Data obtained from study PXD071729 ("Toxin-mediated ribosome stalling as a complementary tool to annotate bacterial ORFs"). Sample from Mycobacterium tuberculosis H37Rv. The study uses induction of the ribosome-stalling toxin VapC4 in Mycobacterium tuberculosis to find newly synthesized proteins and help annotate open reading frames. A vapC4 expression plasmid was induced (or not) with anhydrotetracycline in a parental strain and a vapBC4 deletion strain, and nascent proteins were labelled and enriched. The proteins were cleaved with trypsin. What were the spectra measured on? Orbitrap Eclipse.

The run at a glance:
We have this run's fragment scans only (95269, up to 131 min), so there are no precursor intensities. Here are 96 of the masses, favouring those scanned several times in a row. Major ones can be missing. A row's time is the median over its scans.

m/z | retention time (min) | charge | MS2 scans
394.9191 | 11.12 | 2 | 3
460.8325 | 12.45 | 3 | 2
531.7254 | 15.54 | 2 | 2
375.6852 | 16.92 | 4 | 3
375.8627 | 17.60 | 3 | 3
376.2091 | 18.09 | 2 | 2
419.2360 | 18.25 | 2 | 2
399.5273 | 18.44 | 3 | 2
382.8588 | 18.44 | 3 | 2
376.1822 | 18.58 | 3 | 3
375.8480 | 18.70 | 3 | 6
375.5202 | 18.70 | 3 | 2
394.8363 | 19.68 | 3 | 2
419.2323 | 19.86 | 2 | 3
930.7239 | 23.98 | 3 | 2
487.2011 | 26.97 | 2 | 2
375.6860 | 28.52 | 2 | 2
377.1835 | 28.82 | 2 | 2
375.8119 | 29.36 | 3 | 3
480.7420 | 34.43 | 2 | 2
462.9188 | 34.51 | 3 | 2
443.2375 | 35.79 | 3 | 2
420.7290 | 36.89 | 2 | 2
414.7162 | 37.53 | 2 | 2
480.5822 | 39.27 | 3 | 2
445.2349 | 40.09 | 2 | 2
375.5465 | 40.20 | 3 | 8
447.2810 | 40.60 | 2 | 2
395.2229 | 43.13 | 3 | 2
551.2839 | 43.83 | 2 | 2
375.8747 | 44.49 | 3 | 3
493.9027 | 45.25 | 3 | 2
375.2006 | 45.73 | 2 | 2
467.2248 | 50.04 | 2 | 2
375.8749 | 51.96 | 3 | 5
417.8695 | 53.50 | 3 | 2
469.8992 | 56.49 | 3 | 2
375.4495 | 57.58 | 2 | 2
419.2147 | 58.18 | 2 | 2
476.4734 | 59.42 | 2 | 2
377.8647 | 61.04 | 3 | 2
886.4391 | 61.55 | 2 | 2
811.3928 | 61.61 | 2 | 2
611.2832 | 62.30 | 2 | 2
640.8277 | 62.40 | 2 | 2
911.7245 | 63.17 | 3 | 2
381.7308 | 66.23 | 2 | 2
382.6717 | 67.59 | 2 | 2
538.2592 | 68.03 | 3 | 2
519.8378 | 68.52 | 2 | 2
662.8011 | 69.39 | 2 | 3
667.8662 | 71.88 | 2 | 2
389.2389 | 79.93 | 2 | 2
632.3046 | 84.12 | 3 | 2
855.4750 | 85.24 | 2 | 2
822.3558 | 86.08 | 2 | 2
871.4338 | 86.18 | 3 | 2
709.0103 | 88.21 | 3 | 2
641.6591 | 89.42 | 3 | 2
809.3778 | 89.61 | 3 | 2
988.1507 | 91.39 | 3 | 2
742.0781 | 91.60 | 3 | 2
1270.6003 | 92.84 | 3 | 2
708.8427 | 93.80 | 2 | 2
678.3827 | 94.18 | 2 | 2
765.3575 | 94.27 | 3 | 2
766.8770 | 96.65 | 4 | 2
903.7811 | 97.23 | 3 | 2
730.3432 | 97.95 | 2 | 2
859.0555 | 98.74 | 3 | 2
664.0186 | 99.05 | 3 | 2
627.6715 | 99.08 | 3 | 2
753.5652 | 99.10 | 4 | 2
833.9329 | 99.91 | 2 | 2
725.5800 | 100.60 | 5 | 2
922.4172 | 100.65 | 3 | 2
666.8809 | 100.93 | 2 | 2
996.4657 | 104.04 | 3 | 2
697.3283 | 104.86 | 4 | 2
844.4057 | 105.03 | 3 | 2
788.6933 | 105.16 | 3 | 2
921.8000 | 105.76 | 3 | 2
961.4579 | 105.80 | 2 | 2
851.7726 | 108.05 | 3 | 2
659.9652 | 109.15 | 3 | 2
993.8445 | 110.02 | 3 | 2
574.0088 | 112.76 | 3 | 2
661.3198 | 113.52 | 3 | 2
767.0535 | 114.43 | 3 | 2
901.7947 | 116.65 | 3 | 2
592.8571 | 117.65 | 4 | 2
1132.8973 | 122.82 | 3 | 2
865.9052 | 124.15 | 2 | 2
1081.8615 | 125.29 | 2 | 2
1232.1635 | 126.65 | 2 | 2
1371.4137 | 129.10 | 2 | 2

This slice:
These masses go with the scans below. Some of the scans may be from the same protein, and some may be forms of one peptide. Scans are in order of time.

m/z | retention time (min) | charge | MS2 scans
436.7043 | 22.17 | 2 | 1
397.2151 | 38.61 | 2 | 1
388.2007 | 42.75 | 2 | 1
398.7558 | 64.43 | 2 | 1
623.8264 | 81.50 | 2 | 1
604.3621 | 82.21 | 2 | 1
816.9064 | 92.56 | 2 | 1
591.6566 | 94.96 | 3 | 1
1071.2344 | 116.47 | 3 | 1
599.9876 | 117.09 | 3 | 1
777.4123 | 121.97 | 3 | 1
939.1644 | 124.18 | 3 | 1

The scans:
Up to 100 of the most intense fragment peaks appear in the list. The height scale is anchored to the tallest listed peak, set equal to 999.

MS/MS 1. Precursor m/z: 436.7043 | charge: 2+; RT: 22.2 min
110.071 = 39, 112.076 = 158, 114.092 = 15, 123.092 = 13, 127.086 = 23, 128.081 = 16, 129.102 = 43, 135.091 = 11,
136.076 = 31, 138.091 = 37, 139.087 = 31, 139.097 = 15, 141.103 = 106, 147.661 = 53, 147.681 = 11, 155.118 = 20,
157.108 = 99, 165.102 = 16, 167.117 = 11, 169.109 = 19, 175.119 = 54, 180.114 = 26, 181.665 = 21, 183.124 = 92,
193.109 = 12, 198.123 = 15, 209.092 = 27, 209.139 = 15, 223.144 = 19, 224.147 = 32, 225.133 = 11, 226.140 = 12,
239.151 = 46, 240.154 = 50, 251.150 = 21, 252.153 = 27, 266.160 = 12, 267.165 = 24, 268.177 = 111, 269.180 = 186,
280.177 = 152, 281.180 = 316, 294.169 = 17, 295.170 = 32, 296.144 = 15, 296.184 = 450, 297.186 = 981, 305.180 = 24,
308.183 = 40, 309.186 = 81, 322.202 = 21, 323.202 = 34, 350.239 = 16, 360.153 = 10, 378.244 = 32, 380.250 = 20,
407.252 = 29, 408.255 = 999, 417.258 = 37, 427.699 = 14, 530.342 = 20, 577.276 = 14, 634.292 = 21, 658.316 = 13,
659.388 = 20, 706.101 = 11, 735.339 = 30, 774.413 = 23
Putative IDs:
#1 HTSEGWR - 90%
Source protein: Possible segregation and condensation protein ScpB (scpB, I6XCB2)
Peak annotations: Imm-H = 110.071; y1-H2O+ = 157.108; y1+ = 175.119; p-H2O++ = 427.699; y5+ = 634.292; y6+ = 735.339
Probably mixed in: NKYEDEINKR (3+), giving y3+ = 417.258; y4+ = 530.342; y5+ = 659.388; y6+ = 774.413

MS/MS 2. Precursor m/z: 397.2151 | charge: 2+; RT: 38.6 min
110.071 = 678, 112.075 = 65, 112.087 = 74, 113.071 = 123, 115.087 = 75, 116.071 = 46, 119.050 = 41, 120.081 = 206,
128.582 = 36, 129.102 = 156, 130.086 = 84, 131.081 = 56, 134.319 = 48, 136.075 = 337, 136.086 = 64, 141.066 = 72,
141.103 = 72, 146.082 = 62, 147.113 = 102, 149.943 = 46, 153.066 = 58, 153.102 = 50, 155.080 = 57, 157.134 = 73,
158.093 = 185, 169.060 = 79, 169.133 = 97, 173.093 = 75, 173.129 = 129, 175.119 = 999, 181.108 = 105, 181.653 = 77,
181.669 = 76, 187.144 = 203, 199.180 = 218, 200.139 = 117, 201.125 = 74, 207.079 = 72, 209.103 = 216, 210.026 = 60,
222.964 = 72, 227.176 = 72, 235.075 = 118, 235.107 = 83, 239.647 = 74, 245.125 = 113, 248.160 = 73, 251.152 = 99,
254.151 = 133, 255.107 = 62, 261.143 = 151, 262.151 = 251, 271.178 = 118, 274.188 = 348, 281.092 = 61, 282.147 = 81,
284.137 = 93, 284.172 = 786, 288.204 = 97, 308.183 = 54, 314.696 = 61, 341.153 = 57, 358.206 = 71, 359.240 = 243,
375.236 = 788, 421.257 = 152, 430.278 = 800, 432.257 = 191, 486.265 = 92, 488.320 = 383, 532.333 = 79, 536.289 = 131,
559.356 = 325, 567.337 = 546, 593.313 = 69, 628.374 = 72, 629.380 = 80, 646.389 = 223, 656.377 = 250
Putative IDs:
#1 M(+15.99)SALLSR - 99%
Source protein: SteA-like C-terminal domain-containing protein (Rv1697, O33198)
Peak annotations: Imm-R-NH3 = 112.087; y1-NH3+ = 158.093; y1+ = 175.119; a2+ = 207.079; b2+ = 235.075; y2-NH3+ = 245.125; y2+ = 262.151; y5-H2O++ = 271.178; y6-H2O++ = 314.696; y3-NH3+ = 358.206; y3+ = 375.236; y4+ = 488.320; y5+ = 559.356; y6-H2O+ = 628.374; y6+ = 646.389

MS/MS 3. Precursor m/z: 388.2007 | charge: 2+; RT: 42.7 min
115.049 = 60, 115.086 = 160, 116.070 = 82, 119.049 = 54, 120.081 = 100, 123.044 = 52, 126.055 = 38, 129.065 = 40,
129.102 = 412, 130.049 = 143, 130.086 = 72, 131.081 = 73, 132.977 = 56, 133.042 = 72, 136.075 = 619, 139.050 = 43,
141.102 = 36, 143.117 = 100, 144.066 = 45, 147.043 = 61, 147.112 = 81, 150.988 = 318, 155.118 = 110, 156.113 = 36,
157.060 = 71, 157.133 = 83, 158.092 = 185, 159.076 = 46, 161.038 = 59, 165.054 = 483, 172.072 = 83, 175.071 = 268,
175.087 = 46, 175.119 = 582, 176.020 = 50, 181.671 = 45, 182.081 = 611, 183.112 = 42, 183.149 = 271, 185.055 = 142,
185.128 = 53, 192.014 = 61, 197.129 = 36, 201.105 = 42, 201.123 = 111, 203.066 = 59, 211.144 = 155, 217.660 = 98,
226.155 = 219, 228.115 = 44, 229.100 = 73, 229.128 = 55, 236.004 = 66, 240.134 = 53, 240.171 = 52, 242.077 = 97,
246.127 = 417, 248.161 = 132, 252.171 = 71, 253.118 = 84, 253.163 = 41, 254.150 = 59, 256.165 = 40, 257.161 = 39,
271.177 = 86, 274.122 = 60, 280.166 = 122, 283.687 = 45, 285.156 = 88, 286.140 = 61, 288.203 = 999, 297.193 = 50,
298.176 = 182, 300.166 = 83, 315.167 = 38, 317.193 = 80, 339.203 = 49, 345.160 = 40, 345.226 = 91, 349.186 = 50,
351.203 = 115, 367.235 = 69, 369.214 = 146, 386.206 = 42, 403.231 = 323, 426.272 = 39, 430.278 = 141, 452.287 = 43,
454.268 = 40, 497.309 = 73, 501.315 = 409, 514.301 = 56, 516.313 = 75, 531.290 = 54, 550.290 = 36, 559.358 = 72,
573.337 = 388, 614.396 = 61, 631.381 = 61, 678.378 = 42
Putative IDs:
#1 DSGIDLR - 99%
Source protein: Possible segregation and condensation protein ScpB (scpB, I6XCB2)
Peak annotations: y1-NH3+ = 158.092; a2+ = 175.071; y1+ = 175.119; b2-H2O+ = 185.055; b2+ = 203.066; b3-H2O+ = 242.077; y2-NH3+ = 271.177; int(GID) = 286.140; y2+ = 288.203; y3-NH3+ = 386.206; y3+ = 403.231; y4+ = 516.313; y5+ = 573.337
Probably mixed in: C(+57.02)LAIAAR (2+), giving b2+ = 274.122; y3+ = 317.193; b3+ = 345.160; y4+ = 430.278; y5+ = 501.315; y6+ = 614.396

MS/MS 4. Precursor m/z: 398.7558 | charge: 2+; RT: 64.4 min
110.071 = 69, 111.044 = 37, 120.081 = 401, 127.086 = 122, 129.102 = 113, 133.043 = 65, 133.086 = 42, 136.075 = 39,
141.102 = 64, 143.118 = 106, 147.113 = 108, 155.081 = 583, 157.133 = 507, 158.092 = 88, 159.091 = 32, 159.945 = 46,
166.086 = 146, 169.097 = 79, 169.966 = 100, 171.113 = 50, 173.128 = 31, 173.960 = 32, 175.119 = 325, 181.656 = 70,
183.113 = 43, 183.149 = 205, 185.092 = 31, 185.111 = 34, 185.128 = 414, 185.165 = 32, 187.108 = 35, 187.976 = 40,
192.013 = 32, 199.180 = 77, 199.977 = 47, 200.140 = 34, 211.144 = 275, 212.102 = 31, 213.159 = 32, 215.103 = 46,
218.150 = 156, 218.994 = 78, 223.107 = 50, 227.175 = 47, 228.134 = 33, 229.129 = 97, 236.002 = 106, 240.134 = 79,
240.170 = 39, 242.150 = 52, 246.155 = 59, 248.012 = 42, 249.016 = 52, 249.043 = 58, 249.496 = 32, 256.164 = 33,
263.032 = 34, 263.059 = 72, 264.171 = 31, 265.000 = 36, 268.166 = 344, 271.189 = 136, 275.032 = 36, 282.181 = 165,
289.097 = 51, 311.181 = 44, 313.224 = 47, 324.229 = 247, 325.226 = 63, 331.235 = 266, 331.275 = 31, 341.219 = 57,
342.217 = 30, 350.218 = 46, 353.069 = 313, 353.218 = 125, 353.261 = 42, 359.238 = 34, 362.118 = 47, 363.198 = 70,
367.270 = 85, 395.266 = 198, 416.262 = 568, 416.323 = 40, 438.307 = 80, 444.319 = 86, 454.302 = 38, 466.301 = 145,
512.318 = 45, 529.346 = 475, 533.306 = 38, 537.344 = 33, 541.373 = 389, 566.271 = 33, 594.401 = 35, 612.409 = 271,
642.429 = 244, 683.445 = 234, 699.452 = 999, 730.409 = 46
Putative IDs:
#1 PGLIGIAR - 99%
Source protein: SteA-like C-terminal domain-containing protein (Rv1697, O33198)
Peak annotations: a2+ = 127.086; b2+ = 155.081; y1-NH3+ = 158.092; y1+ = 175.119; y2-NH3+ = 229.129; a3+ = 240.170; int(GIA) = 242.150; y2+ = 246.155; b3+ = 268.166; int(GLIG) = 341.219; y3-NH3+ = 342.217; y3+ = 359.238; y4+ = 416.262; y5-NH3+ = 512.318; y5+ = 529.346; y6+ = 642.429; y7+ = 699.452

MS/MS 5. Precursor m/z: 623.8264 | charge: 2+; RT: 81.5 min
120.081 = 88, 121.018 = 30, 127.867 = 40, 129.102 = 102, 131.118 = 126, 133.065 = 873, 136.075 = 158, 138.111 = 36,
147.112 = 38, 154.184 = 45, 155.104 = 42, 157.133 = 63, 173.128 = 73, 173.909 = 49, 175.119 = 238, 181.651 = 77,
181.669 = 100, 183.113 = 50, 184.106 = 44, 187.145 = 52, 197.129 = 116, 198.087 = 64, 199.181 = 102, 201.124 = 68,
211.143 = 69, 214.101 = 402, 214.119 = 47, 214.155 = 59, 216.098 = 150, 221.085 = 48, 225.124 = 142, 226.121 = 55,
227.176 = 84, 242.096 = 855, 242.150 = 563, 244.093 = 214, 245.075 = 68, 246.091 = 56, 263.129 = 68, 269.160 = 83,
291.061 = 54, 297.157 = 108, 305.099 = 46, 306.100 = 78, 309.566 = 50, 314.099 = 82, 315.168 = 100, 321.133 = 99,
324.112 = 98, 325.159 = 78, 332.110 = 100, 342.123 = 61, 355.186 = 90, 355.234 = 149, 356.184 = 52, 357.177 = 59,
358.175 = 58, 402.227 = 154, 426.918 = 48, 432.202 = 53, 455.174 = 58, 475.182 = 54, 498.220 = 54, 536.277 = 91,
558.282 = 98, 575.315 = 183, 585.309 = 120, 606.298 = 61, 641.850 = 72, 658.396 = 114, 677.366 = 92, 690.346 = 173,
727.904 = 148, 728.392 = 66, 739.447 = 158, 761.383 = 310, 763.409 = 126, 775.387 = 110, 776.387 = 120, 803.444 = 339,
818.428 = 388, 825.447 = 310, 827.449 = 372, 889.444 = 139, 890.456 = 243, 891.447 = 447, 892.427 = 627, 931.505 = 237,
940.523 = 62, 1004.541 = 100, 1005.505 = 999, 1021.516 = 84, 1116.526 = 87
Putative IDs:
#1 LQLMADELTGR - 99%
Source protein: Possible segregation and condensation protein ScpB (scpB, I6XCB2)
Peak annotations: y1+ = 175.119; a2+ = 214.155; b2-NH3+ = 225.124; b2+ = 242.150; b3+ = 355.234; y5-NH3+ = 558.282; y5+ = 575.315; y6+ = 690.346; y7+ = 761.383; y8+ = 892.427; y9+ = 1005.505; y10-NH3+ = 1116.526

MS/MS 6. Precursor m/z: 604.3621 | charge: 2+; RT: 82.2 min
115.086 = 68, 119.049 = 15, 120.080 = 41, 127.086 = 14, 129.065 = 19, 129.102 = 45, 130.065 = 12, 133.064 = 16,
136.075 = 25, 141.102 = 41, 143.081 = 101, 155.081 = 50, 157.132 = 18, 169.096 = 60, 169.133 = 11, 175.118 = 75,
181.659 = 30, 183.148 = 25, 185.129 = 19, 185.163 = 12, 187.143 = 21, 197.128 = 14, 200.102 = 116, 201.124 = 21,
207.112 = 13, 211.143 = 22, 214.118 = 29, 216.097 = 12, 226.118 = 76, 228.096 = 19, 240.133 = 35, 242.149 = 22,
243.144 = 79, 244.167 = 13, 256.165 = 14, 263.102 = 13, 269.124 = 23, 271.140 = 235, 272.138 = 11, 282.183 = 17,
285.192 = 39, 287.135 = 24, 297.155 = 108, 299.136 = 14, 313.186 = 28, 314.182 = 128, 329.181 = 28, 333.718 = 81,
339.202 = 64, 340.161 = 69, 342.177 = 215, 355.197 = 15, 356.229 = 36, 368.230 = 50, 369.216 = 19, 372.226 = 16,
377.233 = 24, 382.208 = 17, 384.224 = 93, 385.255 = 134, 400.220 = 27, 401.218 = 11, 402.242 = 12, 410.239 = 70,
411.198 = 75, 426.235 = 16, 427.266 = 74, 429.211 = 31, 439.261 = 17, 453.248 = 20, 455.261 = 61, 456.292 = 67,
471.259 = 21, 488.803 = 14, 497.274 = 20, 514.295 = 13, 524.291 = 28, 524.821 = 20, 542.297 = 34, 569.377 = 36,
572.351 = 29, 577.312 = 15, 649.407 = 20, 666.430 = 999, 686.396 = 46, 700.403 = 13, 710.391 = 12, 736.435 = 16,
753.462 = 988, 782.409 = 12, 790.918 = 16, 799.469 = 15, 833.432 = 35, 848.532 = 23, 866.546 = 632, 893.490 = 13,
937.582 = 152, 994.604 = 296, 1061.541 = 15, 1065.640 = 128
Putative IDs:
#1 AAAGALSPLAPLR - 99%
Source protein: PPE family protein PPE32 (PPE32, P9WI05)
Peak annotations: a2+ = 115.086; int(AG) = 129.065; int(AP-CO) = 141.102; b2+ = 143.081; int(AL-CO) = 157.132; int(AP) = 169.096; y1+ = 175.118; int(PL-CO) = 183.148; int(AL) = 185.129; int(AAG) = 200.102; int(LS) = 201.124; int(PL) = 211.143; b3+ = 214.118; int(GAL) = 242.149; a4+ = 243.144; b4+ = 271.140; int(PLA) = 282.183; int(AGAL) = 313.186; a5+ = 314.182; int(GALS) = 329.181; y6++ = 333.718; b5+ = 342.177; y3-NH3+ = 368.230; int(ALSP) = 369.216; y7++ = 377.233; y3+ = 385.255; a6+ = 427.266; b6+ = 455.261; y4+ = 456.292; y10-H2O++ = 488.803; a7+ = 514.295; b7+ = 542.297; y5+ = 569.377; y6-NH3+ = 649.407; y6+ = 666.430; y7-NH3+ = 736.435; y7+ = 753.462; y8-H2O+ = 848.532; y8+ = 866.546; y9+ = 937.582; y10+ = 994.604; y11+ = 1065.640
Probably mixed in: FDLM(+15.99)NGIQVR (2+), giving b2+ = 263.102; y5+ = 572.351; y6+ = 686.396; y7+ = 833.432; y9+ = 1061.541

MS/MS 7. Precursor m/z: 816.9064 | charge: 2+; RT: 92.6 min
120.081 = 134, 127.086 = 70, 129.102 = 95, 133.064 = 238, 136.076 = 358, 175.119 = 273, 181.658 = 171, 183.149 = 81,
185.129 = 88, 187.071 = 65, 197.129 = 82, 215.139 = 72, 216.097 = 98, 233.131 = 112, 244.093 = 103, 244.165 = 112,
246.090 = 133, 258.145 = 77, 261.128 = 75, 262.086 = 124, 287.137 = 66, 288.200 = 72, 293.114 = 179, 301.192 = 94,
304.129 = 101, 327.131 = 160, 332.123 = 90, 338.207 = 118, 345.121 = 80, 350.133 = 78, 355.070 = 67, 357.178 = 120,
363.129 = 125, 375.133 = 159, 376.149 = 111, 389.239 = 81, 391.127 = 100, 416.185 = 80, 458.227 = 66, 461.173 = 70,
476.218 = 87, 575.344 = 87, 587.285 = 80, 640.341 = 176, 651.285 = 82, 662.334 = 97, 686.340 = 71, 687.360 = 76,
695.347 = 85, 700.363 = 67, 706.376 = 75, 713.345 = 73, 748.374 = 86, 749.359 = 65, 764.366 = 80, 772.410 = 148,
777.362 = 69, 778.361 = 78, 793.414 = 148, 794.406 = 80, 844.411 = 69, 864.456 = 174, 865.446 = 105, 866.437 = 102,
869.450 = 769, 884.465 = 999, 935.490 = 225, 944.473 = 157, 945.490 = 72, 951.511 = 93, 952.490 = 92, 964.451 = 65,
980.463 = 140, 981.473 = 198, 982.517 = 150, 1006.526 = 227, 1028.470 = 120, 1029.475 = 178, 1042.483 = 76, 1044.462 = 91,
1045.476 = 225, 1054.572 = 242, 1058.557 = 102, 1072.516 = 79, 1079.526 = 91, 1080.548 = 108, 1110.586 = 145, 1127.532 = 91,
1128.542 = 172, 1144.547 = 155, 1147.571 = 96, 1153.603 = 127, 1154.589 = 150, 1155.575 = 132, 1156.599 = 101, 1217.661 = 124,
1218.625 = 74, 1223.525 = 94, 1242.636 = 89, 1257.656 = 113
Putative IDs:
#1 M(+15.99)LDFGALPPEINSGR - 99%
Source protein: PPE family protein PPE32 (PPE32, P9WI05)
Peak annotations: Imm-F = 120.081; y1+ = 175.119; b2-CH4SO+ = 197.129; a2+ = 233.131; b2+ = 261.128; b3+ = 376.149; y4-NH3+ = 416.185; b6-CH4SO+ = 587.285; b6+ = 651.285; b7-CH4SO+ = 700.363; b7+ = 764.366; y7+ = 772.410; y8+ = 869.450; y9+ = 982.517; y11+ = 1110.586; y12+ = 1257.656

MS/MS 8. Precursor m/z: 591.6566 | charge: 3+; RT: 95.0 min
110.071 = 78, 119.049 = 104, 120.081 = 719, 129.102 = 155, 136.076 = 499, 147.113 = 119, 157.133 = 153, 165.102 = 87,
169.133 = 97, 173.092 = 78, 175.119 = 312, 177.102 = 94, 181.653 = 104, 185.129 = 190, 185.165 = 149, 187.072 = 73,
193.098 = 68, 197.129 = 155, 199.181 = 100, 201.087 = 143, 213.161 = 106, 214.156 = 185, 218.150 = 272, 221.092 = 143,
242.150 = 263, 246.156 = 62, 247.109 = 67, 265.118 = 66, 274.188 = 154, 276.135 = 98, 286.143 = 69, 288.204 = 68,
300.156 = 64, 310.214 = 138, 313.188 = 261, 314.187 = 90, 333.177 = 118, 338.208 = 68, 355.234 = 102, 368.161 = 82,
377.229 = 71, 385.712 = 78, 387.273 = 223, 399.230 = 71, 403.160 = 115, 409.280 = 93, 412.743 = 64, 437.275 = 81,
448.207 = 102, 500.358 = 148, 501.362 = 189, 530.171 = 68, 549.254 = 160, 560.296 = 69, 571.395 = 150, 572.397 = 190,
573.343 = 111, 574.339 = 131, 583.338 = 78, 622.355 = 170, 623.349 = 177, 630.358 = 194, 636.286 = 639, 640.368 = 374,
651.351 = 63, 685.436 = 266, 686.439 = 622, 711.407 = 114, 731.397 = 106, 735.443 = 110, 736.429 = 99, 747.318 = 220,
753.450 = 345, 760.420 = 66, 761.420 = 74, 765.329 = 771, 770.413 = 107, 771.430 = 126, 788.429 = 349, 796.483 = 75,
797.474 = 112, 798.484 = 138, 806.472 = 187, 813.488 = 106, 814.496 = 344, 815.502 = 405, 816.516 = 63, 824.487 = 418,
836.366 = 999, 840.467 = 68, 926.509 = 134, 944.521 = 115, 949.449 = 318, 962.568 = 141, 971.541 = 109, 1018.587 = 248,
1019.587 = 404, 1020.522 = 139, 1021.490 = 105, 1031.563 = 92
Putative IDs:
#1 EYQPVLVGVGTGADVLR - 90%
Source protein: SteA-like C-terminal domain-containing protein (Rv1697, O33198)
Peak annotations: Imm-Y = 136.076; y1+ = 175.119; a2+ = 265.118; y2+ = 288.204; y8-H2O++ = 385.712; y3+ = 387.273; b3-H2O+ = 403.160; y5+ = 573.343; y6+ = 630.358; y7+ = 731.397; y8-H2O+ = 770.413; y8+ = 788.429; y10-H2O+ = 926.509; y10+ = 944.521

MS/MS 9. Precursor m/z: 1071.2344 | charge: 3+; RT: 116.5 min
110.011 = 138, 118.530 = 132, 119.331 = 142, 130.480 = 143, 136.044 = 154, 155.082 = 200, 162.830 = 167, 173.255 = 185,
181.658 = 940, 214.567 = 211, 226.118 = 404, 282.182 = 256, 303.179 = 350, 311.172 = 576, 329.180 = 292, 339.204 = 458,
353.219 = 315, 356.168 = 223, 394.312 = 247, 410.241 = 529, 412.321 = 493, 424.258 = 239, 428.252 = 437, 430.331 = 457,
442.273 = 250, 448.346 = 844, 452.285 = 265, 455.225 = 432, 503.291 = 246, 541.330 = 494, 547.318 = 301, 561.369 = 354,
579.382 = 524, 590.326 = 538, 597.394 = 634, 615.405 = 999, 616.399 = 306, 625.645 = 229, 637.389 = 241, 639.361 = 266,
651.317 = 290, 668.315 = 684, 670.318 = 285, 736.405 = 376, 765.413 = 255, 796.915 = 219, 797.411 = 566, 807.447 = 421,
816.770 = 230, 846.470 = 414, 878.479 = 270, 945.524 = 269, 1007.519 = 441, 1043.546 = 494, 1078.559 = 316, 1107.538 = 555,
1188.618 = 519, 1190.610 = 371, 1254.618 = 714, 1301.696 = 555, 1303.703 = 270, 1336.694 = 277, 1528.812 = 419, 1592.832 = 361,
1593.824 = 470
Putative IDs:
#1 AVASVLPGTGAAPALAAEAPGALFGEM(+15.99)ALSSLAGR picked at isotope +1 - 90%
Source protein: PPE family protein PPE32 (PPE32, P9WI05)
Peak annotations: int(APG) = 226.118; int(PAL) = 282.182; y3+ = 303.179; b4-H2O+ = 311.172; b4+ = 329.180; int(PGAL) = 339.204; int(APAL) = 353.219; b5-H2O+ = 410.241; int(PALAA) = 424.258; b5+ = 428.252; int(PGTGAA) = 455.225; y5+ = 503.291; b6+ = 541.330; y6+ = 590.326; y16++ = 796.915; y16++ iso1 = 797.411; y11-CH4SO+ = 1043.546; y11+ = 1107.538; y12+ = 1254.618; y13-CH4SO+ = 1303.703; y16-CH4SO+ = 1528.812; y16+ = 1592.832; y16+ iso1 = 1593.824

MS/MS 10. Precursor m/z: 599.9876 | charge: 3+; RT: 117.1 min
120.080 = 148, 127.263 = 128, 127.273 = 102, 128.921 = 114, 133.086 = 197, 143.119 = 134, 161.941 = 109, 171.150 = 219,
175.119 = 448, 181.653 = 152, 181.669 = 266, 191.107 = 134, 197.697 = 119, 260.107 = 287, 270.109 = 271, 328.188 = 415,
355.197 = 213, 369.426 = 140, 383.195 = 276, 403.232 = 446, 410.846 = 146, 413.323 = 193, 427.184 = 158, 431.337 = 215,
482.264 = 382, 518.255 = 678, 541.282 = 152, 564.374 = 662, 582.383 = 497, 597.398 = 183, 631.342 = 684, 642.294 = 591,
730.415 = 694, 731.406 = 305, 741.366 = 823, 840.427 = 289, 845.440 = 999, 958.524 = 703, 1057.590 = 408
Putative IDs:
#1 VC(+57.02)PGDIVVLDVLDLDR - 99%
Source protein: SteA-like C-terminal domain-containing protein (Rv1697, O33198)
Peak annotations: y1+ = 175.119; b2+ = 260.107; int(PGD) = 270.109; int(DIV) = 328.188; int(PGDI) = 383.195; y3+ = 403.232; int(PGDIV) = 482.264; y4+ = 518.255; y5+ = 631.342; b6+ = 642.294; y6+ = 730.415; b7+ = 741.366; b8+ = 840.427; y7+ = 845.440; y8+ = 958.524; y9+ = 1057.590

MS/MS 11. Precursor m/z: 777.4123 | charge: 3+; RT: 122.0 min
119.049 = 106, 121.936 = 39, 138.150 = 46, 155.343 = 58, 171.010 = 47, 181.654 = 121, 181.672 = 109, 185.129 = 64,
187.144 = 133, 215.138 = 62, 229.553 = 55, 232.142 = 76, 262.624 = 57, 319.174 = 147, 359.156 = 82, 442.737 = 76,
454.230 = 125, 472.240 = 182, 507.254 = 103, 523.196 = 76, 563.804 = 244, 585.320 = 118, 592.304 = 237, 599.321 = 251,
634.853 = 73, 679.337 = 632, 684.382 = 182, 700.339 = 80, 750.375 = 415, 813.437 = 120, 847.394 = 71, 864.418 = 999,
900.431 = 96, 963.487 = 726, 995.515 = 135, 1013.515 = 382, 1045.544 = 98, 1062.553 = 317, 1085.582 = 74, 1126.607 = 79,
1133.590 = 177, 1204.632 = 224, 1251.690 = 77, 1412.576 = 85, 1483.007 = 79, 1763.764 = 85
Putative IDs:
#1 ITADALVEAEIAAVVNASSSVSGR - 99%
Source protein: SteA-like C-terminal domain-containing protein (Rv1697, O33198)
Peak annotations: int(AL) = 185.129; a2+ = 187.144; b2+ = 215.138; y2+ = 232.142; y3+ = 319.174; int(TADA) = 359.156; b5-H2O+ = 454.230; b5+ = 472.240; b6+ = 585.320; y6+ = 592.304; y7+ = 679.337; y8+ = 750.375; b8+ = 813.437; y9-NH3+ = 847.394; y9+ = 864.418; y10+ = 963.487; b10-H2O+ = 995.515; b10+ = 1013.515; y11+ = 1062.553; b11+ = 1126.607; y12+ = 1133.590; y13+ = 1204.632

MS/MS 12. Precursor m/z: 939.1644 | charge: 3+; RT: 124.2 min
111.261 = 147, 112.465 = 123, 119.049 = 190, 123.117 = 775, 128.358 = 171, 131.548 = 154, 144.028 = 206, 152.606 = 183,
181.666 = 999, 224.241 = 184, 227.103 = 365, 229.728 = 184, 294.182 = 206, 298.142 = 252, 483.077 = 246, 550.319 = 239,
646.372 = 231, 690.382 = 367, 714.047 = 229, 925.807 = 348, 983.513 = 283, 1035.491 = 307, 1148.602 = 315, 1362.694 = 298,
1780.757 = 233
Putative IDs:
#1 YPNLGPEVLVTNGVTLIDETGPEIFK - 60%
Source protein: SteA-like C-terminal domain-containing protein (Rv1697, O33198), if the peptide is right
Peak annotations: y2+ = 294.182; y6+ = 690.382; b9+ = 983.513; y9+ = 1035.491; y10+ = 1148.602; y12+ = 1362.694

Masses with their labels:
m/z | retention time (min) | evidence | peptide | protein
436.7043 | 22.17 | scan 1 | HTSEGWR | scpB
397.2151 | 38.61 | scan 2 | M(+15.99)SALLSR | SteA-like C-terminal domain-containing protein (O33198)
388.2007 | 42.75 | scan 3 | DSGIDLR | scpB
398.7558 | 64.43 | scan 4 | PGLIGIAR | SteA-like C-terminal domain-containing protein (O33198)
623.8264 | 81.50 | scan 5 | LQLMADELTGR | scpB
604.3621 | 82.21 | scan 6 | AAAGALSPLAPLR | PPE32
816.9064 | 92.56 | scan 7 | M(+15.99)LDFGALPPEINSGR | PPE32
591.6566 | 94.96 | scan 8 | EYQPVLVGVGTGADVLR | SteA-like C-terminal domain-containing protein (O33198)
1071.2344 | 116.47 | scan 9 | AVASVLPGTGAAPALAAEAPGALFGEM(+15.99)ALSSLAGR picked at isotope +1 | PPE32
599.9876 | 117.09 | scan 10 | VC(+57.02)PGDIVVLDVLDLDR | SteA-like C-terminal domain-containing protein (O33198)
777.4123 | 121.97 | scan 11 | ITADALVEAEIAAVVNASSSVSGR | SteA-like C-terminal domain-containing protein (O33198)
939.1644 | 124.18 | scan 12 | YPNLGPEVLVTNGVTLIDETGPEIFK (uncertain) | SteA-like C-terminal domain-containing protein (O33198), if the peptide is right

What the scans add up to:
- Scans 1, 3 and 5: 3 peptides of Possible segregation and condensation protein ScpB (scpB, I6XCB2). These scans cover residues 63-87 of its 231 residues.
- Scans 2, 4, 8, 10 and 11: 5 peptides of SteA-like C-terminal domain-containing protein (Rv1697, O33198). These scans cover residues 3-9, 14-21, 33-72 and 204-220 of its 393 residues. Scan 12 may belong here too.
- Scans 6, 7 and 9: 3 peptides of PPE family protein PPE32 (PPE32, P9WI05). These scans cover residues 1-15, 285-297 and 339-373 of its 410 residues.